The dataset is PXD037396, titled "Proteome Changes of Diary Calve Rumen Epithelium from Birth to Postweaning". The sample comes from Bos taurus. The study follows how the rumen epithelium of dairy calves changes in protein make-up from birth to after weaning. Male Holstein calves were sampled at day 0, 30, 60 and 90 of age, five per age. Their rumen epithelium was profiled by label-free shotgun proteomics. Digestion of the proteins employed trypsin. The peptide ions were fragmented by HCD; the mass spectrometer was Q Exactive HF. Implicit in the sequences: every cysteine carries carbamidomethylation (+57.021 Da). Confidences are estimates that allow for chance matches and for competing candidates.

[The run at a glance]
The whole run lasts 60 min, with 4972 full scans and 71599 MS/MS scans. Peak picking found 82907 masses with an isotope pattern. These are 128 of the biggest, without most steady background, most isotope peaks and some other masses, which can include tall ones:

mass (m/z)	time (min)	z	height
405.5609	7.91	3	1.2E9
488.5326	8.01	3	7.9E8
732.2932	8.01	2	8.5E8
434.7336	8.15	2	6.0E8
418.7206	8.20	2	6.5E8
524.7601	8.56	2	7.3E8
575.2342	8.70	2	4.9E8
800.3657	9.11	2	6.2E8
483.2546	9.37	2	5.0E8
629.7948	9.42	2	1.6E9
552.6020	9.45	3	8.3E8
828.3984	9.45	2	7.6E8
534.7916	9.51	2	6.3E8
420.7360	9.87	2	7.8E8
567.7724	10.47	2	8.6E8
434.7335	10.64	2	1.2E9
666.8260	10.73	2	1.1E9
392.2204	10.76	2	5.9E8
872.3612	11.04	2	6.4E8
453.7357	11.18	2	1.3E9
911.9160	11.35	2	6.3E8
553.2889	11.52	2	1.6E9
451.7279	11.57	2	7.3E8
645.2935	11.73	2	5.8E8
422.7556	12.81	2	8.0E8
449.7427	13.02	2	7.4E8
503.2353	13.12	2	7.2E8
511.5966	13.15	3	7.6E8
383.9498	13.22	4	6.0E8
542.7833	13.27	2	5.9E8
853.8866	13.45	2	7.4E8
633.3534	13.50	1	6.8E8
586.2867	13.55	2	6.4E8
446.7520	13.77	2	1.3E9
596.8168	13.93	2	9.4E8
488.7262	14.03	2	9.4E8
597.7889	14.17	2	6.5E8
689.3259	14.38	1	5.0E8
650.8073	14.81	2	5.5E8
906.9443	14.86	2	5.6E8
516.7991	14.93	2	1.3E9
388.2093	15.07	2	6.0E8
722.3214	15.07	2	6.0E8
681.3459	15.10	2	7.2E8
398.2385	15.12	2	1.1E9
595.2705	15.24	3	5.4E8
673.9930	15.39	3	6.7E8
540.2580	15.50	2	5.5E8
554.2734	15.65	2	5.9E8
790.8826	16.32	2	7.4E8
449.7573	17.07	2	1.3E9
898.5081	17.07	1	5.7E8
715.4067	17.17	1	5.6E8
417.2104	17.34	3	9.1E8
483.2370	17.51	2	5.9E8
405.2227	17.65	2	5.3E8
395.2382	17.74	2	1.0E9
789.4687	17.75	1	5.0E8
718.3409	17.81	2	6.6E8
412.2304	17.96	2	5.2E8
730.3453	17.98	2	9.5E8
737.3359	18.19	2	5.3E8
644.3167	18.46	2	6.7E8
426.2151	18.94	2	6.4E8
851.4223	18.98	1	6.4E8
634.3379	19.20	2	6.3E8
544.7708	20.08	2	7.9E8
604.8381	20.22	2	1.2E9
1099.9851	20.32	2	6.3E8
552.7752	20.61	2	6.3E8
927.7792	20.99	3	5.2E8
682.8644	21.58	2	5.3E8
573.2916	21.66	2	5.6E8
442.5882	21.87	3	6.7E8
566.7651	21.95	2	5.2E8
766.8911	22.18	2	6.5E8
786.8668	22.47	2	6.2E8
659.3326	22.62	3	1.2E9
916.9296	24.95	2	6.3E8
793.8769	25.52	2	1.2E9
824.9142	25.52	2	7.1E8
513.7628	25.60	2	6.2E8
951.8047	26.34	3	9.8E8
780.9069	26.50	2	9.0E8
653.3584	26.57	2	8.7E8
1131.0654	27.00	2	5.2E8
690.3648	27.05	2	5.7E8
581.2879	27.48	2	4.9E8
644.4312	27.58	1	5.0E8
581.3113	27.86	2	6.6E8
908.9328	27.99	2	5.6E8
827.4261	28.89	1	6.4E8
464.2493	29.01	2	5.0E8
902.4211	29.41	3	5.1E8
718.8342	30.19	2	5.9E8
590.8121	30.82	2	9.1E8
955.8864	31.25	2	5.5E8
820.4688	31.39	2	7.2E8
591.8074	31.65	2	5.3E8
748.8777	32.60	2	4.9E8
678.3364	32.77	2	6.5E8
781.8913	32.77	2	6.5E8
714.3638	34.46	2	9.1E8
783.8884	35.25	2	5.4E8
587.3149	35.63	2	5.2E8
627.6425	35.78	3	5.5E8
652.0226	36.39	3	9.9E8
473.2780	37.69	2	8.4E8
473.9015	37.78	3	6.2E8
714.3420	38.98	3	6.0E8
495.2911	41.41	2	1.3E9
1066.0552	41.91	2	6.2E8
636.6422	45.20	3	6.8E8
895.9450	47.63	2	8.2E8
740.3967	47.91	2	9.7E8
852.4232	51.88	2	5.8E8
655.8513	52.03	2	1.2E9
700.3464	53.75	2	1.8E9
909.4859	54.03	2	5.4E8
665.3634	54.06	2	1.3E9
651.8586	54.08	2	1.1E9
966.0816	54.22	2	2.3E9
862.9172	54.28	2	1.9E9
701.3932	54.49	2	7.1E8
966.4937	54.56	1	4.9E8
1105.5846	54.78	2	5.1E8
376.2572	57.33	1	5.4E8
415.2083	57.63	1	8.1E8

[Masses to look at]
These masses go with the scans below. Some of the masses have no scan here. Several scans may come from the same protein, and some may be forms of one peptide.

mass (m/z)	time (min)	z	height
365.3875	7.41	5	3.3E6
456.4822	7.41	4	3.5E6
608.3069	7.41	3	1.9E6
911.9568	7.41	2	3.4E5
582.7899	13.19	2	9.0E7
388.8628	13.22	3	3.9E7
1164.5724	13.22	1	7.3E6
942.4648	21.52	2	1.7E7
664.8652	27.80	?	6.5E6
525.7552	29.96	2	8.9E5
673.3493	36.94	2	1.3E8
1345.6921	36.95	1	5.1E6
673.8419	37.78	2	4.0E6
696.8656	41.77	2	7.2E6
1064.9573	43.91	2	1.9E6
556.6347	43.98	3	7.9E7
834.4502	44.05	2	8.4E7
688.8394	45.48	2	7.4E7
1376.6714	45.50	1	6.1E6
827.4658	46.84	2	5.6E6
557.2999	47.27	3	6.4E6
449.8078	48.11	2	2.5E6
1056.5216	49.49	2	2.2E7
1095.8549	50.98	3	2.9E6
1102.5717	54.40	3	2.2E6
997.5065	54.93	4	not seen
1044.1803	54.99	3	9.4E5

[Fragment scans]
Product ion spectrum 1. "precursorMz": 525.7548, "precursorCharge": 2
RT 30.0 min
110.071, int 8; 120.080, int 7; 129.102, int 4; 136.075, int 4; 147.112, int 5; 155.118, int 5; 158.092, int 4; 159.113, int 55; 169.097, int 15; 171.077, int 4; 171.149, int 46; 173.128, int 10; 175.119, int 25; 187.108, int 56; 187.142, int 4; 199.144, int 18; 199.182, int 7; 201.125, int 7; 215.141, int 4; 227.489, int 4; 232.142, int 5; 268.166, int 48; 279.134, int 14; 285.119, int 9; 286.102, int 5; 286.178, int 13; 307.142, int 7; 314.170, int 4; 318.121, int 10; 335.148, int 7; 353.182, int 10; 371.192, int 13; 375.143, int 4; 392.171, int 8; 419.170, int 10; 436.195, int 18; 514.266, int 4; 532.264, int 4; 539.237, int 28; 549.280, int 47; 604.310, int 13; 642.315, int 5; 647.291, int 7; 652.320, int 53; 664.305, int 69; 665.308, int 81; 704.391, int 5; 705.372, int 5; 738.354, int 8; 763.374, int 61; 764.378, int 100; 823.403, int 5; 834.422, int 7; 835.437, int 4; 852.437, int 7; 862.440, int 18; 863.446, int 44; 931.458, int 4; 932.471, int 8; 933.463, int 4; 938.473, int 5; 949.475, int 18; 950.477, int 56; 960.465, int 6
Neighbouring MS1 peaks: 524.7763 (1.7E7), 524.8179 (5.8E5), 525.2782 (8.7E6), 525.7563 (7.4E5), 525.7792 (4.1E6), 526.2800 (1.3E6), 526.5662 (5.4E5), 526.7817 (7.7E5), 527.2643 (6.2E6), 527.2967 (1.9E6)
Best match: TN(-nh3)SILFCGR
Match probability: 75%
Peak annotations:
mz,ion
120.080,imm F
158.092,y1-NH3
171.077,a2
175.119,y1
232.142,y2
286.102,b3
375.143,y3-NH3
392.171,y3
539.237,y4
642.315,b6-NH3
652.320,y5
834.422,y7-H2O
852.437,y7

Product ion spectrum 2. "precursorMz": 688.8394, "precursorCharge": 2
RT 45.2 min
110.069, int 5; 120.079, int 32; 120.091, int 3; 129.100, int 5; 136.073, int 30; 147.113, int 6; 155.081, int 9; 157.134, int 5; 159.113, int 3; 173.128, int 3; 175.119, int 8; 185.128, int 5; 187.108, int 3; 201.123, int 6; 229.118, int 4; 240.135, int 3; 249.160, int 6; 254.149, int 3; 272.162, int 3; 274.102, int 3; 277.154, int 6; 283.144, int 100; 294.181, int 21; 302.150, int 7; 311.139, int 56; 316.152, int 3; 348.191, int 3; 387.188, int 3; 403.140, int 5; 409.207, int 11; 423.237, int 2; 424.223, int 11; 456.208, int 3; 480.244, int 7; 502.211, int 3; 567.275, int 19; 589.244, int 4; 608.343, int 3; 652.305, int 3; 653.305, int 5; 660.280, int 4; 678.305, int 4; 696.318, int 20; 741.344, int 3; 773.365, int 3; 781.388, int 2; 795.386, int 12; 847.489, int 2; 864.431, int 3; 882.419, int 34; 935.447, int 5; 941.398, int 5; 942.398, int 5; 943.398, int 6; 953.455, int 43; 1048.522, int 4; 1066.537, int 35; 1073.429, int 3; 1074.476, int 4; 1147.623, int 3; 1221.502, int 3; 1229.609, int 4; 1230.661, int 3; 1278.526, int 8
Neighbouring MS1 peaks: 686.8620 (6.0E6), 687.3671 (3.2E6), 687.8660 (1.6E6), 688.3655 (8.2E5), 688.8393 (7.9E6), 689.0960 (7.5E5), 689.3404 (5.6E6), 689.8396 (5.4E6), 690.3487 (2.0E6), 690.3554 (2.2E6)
Best match: FYLASVESADFK
Match probability: 99%
Peak annotations:
mz,ion
120.079,imm F
136.073,imm Y
147.113,y1
157.134,int(LA-CO)
159.113,int(SV-CO)
185.128,int(LA)
187.108,int(SV)
201.123,int(VE-CO)
229.118,int(VE)
254.149,int(LAS-H2O)
272.162,int(LAS)
274.102,int(SAD)
277.154,y2-NH3
283.144,a2
294.181,y2
311.139,b2
316.152,int(SVE)
348.191,int(YLA)
387.188,int(ASVE)
409.207,y3
424.223,b3
480.244,y4
567.275,y5
678.305,y6-H2O
696.318,y6
795.386,y7
882.419,y8
935.447,y9-H2O
953.455,y9
1048.522,y10-H2O
1066.537,y10
1229.609,y11

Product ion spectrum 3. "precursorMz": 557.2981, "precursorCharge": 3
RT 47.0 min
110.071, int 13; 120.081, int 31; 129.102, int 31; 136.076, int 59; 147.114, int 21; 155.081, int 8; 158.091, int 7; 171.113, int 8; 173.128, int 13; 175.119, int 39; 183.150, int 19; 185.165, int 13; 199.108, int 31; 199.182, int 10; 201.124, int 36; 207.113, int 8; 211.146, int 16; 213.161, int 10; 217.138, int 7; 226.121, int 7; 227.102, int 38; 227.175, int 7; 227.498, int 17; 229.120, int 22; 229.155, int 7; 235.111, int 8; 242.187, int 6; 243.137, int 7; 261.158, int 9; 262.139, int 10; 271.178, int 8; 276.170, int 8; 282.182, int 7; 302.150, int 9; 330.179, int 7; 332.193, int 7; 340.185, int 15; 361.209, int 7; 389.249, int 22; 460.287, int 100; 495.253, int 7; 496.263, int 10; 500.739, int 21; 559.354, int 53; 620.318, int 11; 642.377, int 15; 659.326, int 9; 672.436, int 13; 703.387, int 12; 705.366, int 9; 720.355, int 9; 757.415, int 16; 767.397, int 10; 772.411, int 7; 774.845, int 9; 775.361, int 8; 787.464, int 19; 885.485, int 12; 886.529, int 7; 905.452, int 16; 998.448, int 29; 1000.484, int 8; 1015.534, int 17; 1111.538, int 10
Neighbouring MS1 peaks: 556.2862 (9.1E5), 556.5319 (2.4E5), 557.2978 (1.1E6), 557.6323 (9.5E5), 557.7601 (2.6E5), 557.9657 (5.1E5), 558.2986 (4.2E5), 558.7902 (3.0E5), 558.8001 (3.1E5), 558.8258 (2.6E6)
Best match: FKVEESYDLVATLR
Match probability: 99%
Peak annotations:
mz,ion
120.081,imm F
136.076,imm Y
158.091,y1-NH3
175.119,y1
271.178,y2-NH3
276.170,b2
389.249,y3
460.287,y4
559.354,y5
672.436,y6
720.355,b6
787.464,y7
998.448,b8
1111.538,b9

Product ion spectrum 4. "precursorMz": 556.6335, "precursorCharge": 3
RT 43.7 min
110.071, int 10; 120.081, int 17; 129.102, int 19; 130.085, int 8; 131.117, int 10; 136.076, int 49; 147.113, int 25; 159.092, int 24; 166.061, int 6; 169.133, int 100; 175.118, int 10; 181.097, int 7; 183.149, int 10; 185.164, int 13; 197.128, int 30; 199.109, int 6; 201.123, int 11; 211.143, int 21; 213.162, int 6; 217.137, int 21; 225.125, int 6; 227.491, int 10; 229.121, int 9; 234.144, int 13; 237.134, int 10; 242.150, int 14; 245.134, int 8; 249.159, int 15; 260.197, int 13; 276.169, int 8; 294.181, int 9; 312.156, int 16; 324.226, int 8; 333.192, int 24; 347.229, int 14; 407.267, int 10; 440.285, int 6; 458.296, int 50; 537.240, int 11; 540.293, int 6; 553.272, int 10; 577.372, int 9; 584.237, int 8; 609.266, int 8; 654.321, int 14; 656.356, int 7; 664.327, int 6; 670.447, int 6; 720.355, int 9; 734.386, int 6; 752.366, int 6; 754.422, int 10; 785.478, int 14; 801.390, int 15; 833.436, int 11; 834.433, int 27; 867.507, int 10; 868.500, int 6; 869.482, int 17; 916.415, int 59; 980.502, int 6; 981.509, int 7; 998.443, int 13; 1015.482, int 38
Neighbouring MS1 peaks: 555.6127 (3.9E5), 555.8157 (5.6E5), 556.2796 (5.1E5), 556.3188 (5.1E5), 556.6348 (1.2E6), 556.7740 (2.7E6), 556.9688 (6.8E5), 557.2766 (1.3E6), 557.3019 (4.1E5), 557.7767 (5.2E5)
Best match: FKVEESYDLVPTLK
Match probability: 99%
Peak annotations:
mz,ion
120.081,imm F
129.102,y1-H2O
130.085,y1-NH3
136.076,imm Y
147.113,y1
260.197,y2
276.169,b2
440.285,y4-H2O
458.296,y4
654.321,b11(2+)
670.447,y6
720.355,b6
785.478,y7
998.443,b8
Further peaks fit a co-eluting peptide: PVDFTGYWK/2 at m/z 556.77, with b2 197.128, b3 312.156, y2 333.192, y4 553.272, y6 801.390, y7 916.415, y8 1015.482

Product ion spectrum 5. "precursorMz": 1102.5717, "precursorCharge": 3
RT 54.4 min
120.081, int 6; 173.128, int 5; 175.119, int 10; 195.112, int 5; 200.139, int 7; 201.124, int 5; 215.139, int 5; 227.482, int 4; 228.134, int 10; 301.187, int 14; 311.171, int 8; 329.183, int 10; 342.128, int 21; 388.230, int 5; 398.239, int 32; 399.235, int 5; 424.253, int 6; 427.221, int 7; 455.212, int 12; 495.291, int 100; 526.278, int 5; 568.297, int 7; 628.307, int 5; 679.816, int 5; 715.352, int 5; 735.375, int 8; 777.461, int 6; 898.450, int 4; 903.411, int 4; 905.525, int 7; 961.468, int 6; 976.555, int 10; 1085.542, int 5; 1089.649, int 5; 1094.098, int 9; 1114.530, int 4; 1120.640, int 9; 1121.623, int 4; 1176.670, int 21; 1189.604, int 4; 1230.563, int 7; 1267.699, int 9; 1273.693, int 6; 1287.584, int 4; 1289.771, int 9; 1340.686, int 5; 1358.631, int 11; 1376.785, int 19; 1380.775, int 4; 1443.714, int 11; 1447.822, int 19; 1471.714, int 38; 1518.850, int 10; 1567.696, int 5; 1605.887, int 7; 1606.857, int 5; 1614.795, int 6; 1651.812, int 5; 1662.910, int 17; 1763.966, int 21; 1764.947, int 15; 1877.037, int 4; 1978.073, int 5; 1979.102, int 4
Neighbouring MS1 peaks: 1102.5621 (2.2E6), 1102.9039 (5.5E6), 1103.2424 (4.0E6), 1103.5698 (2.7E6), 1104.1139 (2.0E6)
Best match: SLQYSRPEGPDGALPEDLLFGNLDLLPPPGK
Match probability: 90%
Peak annotations:
mz,ion
120.081,imm F
173.128,a2
195.112,int(PP)
200.139,int(NL-CO)
201.124,b2
228.134,int(NL)
301.187,y3
311.171,b3-H2O
329.183,b3
342.128,int(PED)
398.239,y4
455.212,int(LPED)
495.291,y5
568.297,int(PEDLL)
679.816,b13(2+)
735.375,b6
961.468,b8
1120.640,y11
1230.563,b11
1267.699,y12
1287.584,b12
1340.686,b25-H2O(2+)
1358.631,b13
1380.775,y13
1443.714,a14
1471.714,b14

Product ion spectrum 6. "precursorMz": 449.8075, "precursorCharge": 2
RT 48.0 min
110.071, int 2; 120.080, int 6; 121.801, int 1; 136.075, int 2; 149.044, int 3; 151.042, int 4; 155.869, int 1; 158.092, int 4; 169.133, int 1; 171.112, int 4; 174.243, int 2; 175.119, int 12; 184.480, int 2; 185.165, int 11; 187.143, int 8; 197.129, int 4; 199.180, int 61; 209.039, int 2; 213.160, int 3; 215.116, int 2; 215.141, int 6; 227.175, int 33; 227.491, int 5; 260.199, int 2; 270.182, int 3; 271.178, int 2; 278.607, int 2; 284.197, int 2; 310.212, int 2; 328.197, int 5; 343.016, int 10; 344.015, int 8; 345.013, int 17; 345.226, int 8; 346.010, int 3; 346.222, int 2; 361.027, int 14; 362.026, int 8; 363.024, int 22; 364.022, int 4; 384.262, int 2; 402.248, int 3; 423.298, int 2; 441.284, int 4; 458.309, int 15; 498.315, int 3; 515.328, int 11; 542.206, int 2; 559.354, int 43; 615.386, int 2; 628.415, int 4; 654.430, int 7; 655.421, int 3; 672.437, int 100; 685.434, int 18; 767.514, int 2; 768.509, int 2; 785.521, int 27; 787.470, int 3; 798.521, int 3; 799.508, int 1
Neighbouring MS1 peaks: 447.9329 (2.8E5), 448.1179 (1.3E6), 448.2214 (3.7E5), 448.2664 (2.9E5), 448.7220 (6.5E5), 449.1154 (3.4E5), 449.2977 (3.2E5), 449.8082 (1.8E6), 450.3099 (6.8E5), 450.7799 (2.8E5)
Best match: ILLTLGLR
Match probability: 95%
Peak annotations:
mz,ion
158.092,y1-NH3
171.112,int(LG)
175.119,y1
187.143,int(LT-CO)
197.129,int(LT-H2O)
199.180,a2
215.141,int(LT)
227.175,b2
271.178,y2-NH3
284.197,int(LGL)
328.197,y3-NH3
345.226,y3
384.262,y7-H2O(2+)
423.298,b4-H2O
441.284,y4-NH3
458.309,y4
559.354,y5
654.430,y6-H2O
655.421,y6-NH3
672.437,y6
767.514,y7-H2O
768.509,y7-NH3
785.521,y7
Further peaks fit a co-eluting peptide: VLGILGLGR/2 at m/z 449.30, with b2 213.160, b3 270.182, y4 402.248, y5 515.328, y6 628.415, y7 685.434, y8 798.521

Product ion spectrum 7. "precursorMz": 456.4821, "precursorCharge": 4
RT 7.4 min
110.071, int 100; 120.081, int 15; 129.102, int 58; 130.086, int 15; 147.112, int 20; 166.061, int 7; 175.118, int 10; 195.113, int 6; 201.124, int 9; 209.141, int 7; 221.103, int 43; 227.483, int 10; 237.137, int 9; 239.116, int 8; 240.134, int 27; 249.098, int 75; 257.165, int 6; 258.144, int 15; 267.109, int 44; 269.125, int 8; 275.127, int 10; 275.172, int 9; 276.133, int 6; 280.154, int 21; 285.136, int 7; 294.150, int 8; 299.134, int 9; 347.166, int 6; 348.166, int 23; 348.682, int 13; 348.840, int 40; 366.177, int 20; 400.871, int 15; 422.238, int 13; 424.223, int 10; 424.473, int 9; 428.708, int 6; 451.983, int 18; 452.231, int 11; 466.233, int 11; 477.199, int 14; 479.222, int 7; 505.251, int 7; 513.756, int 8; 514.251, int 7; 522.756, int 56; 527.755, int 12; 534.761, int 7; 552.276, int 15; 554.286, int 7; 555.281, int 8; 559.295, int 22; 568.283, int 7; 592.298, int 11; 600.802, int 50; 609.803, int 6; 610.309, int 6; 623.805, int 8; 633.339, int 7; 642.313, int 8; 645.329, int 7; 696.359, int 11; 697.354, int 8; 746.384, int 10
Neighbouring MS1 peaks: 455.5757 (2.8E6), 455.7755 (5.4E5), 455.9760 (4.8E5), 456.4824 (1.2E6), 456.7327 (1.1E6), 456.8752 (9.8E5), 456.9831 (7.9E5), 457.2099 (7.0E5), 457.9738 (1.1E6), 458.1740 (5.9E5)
Best match: EHVEKPGNVHHHFQK
Match probability: 99%
Peak annotations:
mz,ion
110.071,imm H
120.081,imm F
129.102,y1-H2O
130.086,y1-NH3
147.112,y1
239.116,a2
249.098,b2-H2O
258.144,y2-NH3
267.109,b2
269.125,int(PGN)
275.127,int(HH)
275.172,y2
276.133,int(FQ)
280.154,y4(2+)
285.136,int(HF)
348.166,b3-H2O
348.682,y5(2+)
366.177,b3
400.871,y10(3+)
422.238,y3
424.223,y14(4+)
424.473,y14(4+)+i
451.983,p-H2O(4+)
452.231,p-NH3(4+)
505.251,int(PGNVH)
552.276,y9(2+)
555.281,b10-H2O(2+)
559.295,y4
592.298,y10-NH3(2+)
600.802,y10(2+)
623.805,b11-H2O(2+)
642.313,int(PGNVHH)
696.359,y5

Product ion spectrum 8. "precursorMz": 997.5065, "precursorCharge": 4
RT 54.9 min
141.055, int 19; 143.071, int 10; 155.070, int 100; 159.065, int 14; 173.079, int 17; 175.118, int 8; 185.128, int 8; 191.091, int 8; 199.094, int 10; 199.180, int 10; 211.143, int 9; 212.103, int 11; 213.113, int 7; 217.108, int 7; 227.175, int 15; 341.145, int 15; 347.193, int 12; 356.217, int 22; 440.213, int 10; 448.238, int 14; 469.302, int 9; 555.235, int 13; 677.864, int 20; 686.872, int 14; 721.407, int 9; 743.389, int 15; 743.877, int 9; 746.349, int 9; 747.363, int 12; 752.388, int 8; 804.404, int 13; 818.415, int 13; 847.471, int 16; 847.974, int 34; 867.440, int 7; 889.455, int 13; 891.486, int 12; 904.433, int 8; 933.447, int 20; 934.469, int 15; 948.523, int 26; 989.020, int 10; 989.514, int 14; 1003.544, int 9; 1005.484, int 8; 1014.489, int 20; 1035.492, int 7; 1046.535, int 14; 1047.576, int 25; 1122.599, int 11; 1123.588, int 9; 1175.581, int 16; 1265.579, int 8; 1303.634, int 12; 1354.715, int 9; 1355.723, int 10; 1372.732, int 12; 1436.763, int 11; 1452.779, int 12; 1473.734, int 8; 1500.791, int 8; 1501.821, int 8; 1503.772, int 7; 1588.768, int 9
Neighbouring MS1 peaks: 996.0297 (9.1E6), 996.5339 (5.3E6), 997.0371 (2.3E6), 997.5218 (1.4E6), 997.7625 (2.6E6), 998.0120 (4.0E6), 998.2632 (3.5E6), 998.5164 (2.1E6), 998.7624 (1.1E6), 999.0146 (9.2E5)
Best match: ILEIPYKGEELSMMVLLPNEVDGLQELEDQLTAEK
Match probability: 90%
Peak annotations:
mz,ion
199.180,a2
227.175,b2
341.145,int(PNE)
347.193,y3
356.217,b3
440.213,int(PNEV)
448.238,y4
469.302,b4
555.235,int(PNEVD)
677.864,b12-H2O(2+)
686.872,b12(2+)
743.389,b13-H2O(2+)
743.877,b13-NH3(2+)
752.388,b13(2+)
804.404,y7
867.440,b15(2+)
933.447,y8
1005.484,y18-H2O(2+)
1014.489,y18(2+)
1046.535,y9
1175.581,y10
1303.634,y11
1354.715,b12-H2O
1355.723,b12-NH3
1372.732,b12
1473.734,y13
1503.772,b13
1588.768,y14

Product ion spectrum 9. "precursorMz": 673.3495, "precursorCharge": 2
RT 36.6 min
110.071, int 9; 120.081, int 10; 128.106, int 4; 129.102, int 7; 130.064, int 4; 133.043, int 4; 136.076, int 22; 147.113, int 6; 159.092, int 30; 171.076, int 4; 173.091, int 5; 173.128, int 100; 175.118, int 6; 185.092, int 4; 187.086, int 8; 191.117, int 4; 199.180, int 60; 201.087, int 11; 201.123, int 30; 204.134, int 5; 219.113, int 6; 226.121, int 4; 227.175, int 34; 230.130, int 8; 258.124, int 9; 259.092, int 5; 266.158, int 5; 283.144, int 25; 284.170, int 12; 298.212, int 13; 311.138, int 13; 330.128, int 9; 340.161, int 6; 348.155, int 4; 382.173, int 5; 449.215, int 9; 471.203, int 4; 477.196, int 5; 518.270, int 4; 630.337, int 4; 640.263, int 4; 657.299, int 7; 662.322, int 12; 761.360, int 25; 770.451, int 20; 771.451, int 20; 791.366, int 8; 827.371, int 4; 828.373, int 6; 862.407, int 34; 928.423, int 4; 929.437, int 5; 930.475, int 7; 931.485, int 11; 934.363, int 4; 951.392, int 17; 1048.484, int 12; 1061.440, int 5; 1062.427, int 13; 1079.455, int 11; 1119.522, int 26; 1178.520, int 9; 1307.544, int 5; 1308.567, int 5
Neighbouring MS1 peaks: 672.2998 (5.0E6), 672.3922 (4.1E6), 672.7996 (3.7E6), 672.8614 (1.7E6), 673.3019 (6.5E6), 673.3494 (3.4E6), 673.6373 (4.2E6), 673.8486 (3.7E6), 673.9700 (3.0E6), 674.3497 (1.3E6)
Best match: LIAWTSPQNMGK
Match probability: 99%
Peak annotations:
mz,ion
129.102,y1-H2O
147.113,y1
159.092,imm W
199.180,a2
204.134,y2
227.175,b2
298.212,b3
340.161,int(PQN)
449.215,y4
471.203,int(PQNM)
657.299,y6-NH3
761.360,y7
862.407,y8
1048.484,y9
1119.522,y10

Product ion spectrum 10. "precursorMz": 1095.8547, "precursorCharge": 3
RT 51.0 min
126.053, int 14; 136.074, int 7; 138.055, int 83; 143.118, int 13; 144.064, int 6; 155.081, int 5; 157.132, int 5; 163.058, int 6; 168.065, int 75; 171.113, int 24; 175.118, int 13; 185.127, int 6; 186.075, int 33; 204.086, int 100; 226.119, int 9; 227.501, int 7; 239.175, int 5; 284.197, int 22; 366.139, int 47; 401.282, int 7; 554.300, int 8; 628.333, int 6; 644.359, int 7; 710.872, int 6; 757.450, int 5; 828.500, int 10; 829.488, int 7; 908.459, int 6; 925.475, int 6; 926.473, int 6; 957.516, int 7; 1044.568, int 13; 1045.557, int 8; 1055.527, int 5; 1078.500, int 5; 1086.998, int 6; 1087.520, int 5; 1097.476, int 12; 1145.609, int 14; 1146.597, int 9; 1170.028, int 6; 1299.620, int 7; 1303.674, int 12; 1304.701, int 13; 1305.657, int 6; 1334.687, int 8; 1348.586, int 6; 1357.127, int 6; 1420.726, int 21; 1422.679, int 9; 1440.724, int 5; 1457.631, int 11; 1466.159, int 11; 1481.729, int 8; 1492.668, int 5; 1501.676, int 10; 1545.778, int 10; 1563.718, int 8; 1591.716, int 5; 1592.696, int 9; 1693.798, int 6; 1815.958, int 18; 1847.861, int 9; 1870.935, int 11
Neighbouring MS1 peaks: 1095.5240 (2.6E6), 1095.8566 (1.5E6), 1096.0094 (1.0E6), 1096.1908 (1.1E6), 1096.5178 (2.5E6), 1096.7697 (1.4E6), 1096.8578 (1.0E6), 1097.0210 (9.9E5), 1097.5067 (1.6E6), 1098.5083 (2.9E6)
Best match: AVLASMDN(deam)ENMHTPDIGGQGTTSEAIQDIIR
Match probability: 35%
Close rivals: AVLASMDNEN(deam)MHTPDIGGQGTTSEAIQDIIR, probability 30%
Same sequence; the site is what is uncertain.
Peak annotations (first sequence):
mz,ion
143.118,a2
171.113,b2
175.118,y1
284.197,b3
401.282,y3
757.450,y6
828.500,y7
1044.568,y9
1145.609,y10
1299.620,y24(2+)
1303.674,y12
1348.586,y25-NH3(2+)
1357.127,y25(2+)
1457.631,y27-NH3(2+)
1466.159,y27(2+)
1492.668,y28-H2O(2+)
1501.676,y28(2+)
1545.778,y15
1870.935,y18

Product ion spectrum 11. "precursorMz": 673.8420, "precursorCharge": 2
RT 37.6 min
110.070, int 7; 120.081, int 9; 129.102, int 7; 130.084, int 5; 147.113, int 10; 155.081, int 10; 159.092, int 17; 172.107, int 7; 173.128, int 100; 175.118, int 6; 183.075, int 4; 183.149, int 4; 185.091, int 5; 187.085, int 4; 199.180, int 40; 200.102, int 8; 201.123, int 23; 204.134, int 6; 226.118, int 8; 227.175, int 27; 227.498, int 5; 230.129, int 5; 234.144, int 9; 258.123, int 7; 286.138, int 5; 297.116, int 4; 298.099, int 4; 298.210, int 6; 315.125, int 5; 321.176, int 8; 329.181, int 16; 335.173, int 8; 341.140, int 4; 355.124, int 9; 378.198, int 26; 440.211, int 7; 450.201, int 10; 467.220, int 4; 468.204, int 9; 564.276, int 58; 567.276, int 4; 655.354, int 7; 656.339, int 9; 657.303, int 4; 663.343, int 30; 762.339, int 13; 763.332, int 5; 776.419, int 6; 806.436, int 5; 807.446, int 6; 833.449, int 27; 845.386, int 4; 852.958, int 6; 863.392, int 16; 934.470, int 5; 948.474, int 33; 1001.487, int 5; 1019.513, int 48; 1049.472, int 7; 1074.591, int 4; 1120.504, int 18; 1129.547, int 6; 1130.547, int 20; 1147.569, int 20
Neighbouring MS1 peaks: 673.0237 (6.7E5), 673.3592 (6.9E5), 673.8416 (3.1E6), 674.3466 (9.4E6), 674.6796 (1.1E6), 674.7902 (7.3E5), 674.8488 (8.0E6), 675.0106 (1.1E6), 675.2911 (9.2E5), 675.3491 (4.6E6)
Relative to scan 9, this peptide measures about 0.98 Da heavier. Shared peaks include scan 9's b2, b3, y1 and y2. Moved by the same mass: that scan's y4 to 450.201, y7 to 762.339, y8 to 863.392, y9 to 1049.472, y10 to 1120.504.
Best match: LIAWTSPQN(deam)MGK
Match probability: 98%
Peak annotations:
mz,ion
129.102,y1-H2O
130.084,y1-NH3
147.113,y1
159.092,imm W
199.180,a2
204.134,y2
227.175,b2
286.138,int(TSP)
298.210,b3
335.173,y3
450.201,y4
762.339,y7
845.386,y8-H2O
863.392,y8
1049.472,y9
1120.504,y10

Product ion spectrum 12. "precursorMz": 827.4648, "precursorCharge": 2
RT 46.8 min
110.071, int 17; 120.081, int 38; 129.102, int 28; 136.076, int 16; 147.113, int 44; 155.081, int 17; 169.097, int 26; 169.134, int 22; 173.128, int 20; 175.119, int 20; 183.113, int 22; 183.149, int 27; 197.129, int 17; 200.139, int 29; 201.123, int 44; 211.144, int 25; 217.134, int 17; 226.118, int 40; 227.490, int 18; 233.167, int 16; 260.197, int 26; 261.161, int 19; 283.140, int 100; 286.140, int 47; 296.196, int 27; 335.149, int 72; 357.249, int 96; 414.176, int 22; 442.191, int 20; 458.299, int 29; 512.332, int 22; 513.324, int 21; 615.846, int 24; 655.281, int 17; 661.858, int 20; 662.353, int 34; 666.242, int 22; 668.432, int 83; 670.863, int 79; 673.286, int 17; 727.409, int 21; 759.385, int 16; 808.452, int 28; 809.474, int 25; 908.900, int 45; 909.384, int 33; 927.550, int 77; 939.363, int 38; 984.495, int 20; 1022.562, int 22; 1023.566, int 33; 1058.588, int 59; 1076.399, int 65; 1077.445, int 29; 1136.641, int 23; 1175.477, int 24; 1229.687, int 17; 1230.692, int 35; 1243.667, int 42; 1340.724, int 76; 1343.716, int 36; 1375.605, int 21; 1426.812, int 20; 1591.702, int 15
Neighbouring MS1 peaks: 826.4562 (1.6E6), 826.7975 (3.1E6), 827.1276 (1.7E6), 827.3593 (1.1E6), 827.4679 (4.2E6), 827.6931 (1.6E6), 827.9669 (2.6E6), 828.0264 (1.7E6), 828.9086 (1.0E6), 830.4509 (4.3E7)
Best match: ISLPGQMTGTPITPLK
Match probability: 99%
Peak annotations:
mz,ion
129.102,y1-H2O
147.113,y1
173.128,a2
183.113,b2-H2O
201.123,b2
260.197,y2
283.140,int(PGQ)
296.196,b3-H2O
357.249,y3
458.299,y4
661.858,y13-H2O(2+)
662.353,y13-NH3(2+)
668.432,y6
670.863,y13(2+)
727.409,y14(2+)
809.474,y8-NH3
927.550,y9
1058.588,y10
1243.667,y12
1340.724,y13

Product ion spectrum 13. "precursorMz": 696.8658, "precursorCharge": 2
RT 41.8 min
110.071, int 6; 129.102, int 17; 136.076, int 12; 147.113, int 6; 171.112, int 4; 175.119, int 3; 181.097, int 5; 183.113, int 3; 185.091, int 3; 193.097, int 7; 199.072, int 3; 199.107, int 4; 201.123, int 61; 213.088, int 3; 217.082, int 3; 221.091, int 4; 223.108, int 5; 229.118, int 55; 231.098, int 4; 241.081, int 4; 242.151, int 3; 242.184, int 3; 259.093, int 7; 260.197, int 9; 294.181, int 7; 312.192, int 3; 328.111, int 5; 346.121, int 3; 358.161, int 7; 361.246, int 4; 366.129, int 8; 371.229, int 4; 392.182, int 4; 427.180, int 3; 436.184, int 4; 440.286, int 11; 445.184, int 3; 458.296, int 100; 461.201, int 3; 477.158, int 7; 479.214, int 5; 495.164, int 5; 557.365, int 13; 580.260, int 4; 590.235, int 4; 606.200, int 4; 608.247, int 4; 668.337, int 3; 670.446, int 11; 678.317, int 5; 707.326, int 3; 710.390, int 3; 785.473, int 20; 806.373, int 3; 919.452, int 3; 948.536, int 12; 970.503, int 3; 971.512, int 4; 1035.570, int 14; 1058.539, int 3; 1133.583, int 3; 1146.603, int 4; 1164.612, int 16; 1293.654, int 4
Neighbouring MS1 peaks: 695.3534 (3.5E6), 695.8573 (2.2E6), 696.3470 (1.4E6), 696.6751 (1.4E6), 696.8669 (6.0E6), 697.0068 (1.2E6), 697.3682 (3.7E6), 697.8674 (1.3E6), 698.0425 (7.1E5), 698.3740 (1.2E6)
Against scan 4, this peptide measures about 275.16 Da lighter. The peaks in common include that scan's y1, y2, y4, y6 and y7.
Best match: VEESYDLVPTLK
Match probability: 99%
Peak annotations:
mz,ion
129.102,y1-H2O
136.076,imm Y
147.113,y1
171.112,int(PT-CO)
181.097,int(PT-H2O)
199.072,int(ES-H2O)
199.107,int(PT)
201.123,a2
217.082,int(ES)
229.118,b2
231.098,int(EE-CO)
241.081,int(EE-H2O)
242.184,y2-H2O
259.093,int(EE)
260.197,y2
294.181,int(PTL-H2O)
312.192,int(PTL)
328.111,int(EES-H2O)
346.121,int(EES)
358.161,b3
361.246,y3
366.129,int(SYD)
392.182,int(YDL)
427.180,b4-H2O
440.286,y4-H2O
458.296,y4
479.214,int(SYDL)
557.365,y5
670.446,y6
785.473,y7
948.536,y8
1035.570,y9
1146.603,y10-H2O
1164.612,y10
1293.654,y11

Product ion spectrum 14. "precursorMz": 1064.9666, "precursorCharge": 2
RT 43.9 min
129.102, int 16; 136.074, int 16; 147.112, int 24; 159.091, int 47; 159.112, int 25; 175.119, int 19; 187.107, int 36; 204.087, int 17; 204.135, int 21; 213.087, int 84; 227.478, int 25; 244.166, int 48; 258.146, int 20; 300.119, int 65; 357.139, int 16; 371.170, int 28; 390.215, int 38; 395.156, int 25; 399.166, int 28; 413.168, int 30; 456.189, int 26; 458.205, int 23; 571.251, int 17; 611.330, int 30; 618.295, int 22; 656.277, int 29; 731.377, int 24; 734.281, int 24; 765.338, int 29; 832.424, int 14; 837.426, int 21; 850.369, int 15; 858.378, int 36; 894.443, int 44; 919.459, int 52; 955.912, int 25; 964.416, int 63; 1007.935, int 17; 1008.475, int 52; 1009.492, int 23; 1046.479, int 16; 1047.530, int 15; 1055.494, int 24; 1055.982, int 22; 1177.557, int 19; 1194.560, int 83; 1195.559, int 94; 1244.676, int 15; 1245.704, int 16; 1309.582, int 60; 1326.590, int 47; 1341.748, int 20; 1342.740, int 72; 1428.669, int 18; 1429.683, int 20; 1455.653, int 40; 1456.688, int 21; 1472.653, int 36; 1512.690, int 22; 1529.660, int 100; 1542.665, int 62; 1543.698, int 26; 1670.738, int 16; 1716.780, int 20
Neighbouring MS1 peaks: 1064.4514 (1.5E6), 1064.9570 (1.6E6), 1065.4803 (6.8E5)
Best match: SVASNQSEMEFSTLQDMPK
Match probability: 90%
Peak annotations:
mz,ion
129.102,y1-H2O
147.112,y1
159.112,a2
187.107,b2
244.166,y2
258.146,b3
618.295,y5
731.377,y6
832.424,y7
919.459,y8
1055.982,p-H2O(2+)
1177.557,y10-H2O
1195.559,y10
1309.582,y11-NH3
1326.590,y11
1455.653,y12
1542.665,y13
1670.738,y14

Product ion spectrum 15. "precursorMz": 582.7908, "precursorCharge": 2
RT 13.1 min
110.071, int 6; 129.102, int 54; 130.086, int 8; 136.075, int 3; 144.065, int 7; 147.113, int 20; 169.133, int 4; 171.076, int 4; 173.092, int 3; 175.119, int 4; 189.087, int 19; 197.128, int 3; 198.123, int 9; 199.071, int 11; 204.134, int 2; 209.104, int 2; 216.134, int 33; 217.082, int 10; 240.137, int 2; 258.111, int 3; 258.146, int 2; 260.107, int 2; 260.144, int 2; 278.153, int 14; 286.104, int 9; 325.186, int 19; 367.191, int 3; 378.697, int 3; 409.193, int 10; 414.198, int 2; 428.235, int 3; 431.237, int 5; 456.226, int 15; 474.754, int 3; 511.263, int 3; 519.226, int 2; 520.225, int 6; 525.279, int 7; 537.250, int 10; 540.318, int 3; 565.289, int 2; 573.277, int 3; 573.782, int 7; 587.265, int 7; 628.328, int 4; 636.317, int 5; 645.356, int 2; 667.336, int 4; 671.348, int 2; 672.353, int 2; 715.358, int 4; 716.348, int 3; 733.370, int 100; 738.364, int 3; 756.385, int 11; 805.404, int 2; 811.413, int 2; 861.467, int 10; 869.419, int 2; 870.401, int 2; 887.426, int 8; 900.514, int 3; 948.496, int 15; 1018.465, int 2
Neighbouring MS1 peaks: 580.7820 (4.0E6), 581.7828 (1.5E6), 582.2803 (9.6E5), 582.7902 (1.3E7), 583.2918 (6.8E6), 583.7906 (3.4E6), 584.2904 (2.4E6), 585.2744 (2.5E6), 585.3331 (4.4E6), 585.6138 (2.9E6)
Best match: DTSKPVQMMK
Match probability: 99%
Peak annotations:
mz,ion
129.102,y1-H2O
130.086,y1-NH3
147.113,y1
169.133,int(PV-CO)
189.087,a2
197.128,int(PV)
198.123,int(SK-H2O)
199.071,b2-H2O
216.134,int(SK)
217.082,b2
260.107,int(QM)
260.144,y2-H2O
278.153,y2
286.104,b3-H2O
325.186,int(PVQ)
367.191,y6(2+)
378.697,b7(2+)
409.193,y3
414.198,b4-H2O
431.237,y7(2+)
456.226,int(PVQM)
474.754,y8(2+)
520.225,y4-NH3
525.279,y9(2+)
537.250,y4
573.782,p-H2O(2+)
587.265,int(PVQMM)
628.328,b6
636.317,y5
716.348,y6-NH3
733.370,y6
756.385,b7
861.467,y7
869.419,b8-H2O
870.401,b8-NH3
887.426,b8
948.496,y8
1018.465,b9

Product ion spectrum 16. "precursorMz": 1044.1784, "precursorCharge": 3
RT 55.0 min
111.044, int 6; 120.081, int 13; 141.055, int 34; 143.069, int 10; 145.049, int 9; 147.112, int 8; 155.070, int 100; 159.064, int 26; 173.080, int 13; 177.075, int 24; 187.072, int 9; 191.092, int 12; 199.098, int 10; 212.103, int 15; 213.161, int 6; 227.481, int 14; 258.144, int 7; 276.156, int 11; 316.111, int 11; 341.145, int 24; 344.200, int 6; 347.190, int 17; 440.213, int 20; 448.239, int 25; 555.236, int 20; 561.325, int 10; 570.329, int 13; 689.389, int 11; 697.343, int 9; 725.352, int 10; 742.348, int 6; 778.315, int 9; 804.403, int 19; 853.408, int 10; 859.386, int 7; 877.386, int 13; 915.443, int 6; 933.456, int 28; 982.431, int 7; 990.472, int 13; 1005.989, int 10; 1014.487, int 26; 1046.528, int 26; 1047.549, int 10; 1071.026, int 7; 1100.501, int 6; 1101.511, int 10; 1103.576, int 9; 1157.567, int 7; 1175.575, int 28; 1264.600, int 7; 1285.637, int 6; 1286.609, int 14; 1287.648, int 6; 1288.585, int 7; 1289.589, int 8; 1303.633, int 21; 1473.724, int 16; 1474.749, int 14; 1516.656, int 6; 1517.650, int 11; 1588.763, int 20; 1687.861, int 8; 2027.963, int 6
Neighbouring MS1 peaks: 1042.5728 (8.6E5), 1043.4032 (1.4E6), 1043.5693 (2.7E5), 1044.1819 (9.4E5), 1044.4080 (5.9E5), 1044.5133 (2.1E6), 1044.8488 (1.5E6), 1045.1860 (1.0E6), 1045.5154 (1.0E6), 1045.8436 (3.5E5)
Against scan 8, the neutral mass is about 856.48 Da lighter. Shared peaks include scan 8's y7, y8, y9, y10, y11, y13, y14 and y18(2+).
Best match: GEELSMMVLLPNEVDGLQELEDQLTAEK
Match probability: 99%
Peak annotations:
mz,ion
147.112,y1
187.072,b2
212.103,int(PN)
213.161,int(VL)
258.144,y2-H2O
276.156,y2
316.111,b3
341.145,int(PNE)
344.200,int(MVL)
347.190,y3
440.213,int(PNEV)
448.239,y4
555.236,int(PNEVD)
561.325,y5
689.389,y6
778.315,b7
804.403,y7
859.386,b8-H2O
877.386,b8
915.443,y8-H2O
933.456,y8
990.472,b9
1005.989,y18-NH3(2+)
1014.487,y18(2+)
1046.528,y9
1071.026,y19(2+)
1157.567,y10-H2O
1175.575,y10
1285.637,y11-H2O
1286.609,y11-NH3
1303.633,y11
1473.724,y13
1588.763,y14
1687.861,y15
2027.963,y18

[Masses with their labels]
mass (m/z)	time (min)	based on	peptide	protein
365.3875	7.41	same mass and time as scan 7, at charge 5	EHVEKPGNVHHHFQK	a variant or close relative of Serpin domain-containing protein (A0A3Q1LMW6)
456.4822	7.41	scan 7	EHVEKPGNVHHHFQK	a variant or close relative of Serpin domain-containing protein (A0A3Q1LMW6)
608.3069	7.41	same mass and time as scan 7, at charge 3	EHVEKPGNVHHHFQK	a variant or close relative of Serpin domain-containing protein (A0A3Q1LMW6)
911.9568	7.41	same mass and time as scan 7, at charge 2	EHVEKPGNVHHHFQK	a variant or close relative of Serpin domain-containing protein (A0A3Q1LMW6)
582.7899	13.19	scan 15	DTSKPVQMMK	a variant or close relative of Serpin domain-containing protein (A0A3Q1LMW6)
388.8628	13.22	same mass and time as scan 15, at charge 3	DTSKPVQMMK	a variant or close relative of Serpin domain-containing protein (A0A3Q1LMW6)
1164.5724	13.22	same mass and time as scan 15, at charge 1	DTSKPVQMMK	a variant or close relative of Serpin domain-containing protein (A0A3Q1LMW6)
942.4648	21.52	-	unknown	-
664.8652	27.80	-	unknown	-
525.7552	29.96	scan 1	TN(-nh3)SILFCGR (uncertain)	a variant or close relative of Serpin domain-containing protein (A0A3Q1LMW6), if the peptide is right
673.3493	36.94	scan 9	LIAWTSPQNMGK	Serpin domain-containing protein (A0A3Q1LMW6)
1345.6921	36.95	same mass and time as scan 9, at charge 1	LIAWTSPQNMGK	Serpin domain-containing protein (A0A3Q1LMW6)
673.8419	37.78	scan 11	LIAWTSPQN(deam)MGK	Serpin domain-containing protein (A0A3Q1LMW6)
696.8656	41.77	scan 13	VEESYDLVPTLK	Serpin domain-containing protein (A0A3Q1LMW6)
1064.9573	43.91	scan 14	SVASNQSEMEFSTLQDMPK	CCAR2
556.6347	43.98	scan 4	FKVEESYDLVPTLK	Serpin domain-containing protein (A0A3Q1LMW6)
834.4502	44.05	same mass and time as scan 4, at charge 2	FKVEESYDLVPTLK	Serpin domain-containing protein (A0A3Q1LMW6)
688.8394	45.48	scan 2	FYLASVESADFK	Serpin domain-containing protein (A0A3Q1LMW6)
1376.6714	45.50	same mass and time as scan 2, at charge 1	FYLASVESADFK	Serpin domain-containing protein (A0A3Q1LMW6)
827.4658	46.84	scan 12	ISLPGQMTGTPITPLK	GORASP2
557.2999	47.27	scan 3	FKVEESYDLVATLR	a variant or close relative of Serpin domain-containing protein (A0A3Q1LMW6)
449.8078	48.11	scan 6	ILLTLGLR	CCAR2
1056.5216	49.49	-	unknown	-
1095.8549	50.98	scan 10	AVLASMDN(deam)ENMHTPDIGGQGTTSEAIQDIIR (only a guess)	IDH3G, if the peptide is right
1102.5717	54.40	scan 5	SLQYSRPEGPDGALPEDLLFGNLDLLPPPGK	CCAR2
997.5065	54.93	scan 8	ILEIPYKGEELSMMVLLPNEVDGLQELEDQLTAEK	Serpin domain-containing protein (A0A3Q1LMW6)
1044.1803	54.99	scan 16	GEELSMMVLLPNEVDGLQELEDQLTAEK	Serpin domain-containing protein (A0A3Q1LMW6)

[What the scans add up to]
- Scans 2, 3, 4, 7, 8, 9, 11, 13, 15 and 16: 9 peptides of Serpin domain-containing protein (LOC107131803, A0A3Q1LMW6) or of its close relatives. Scan 1 may belong here too.
- Scans 5, 6 and 14: 3 peptides of Cell cycle and apoptosis regulator 2 (CCAR2, E1B9H3). These scans cover residues 668-686, 721-728 and 751-781 of its 916 residues.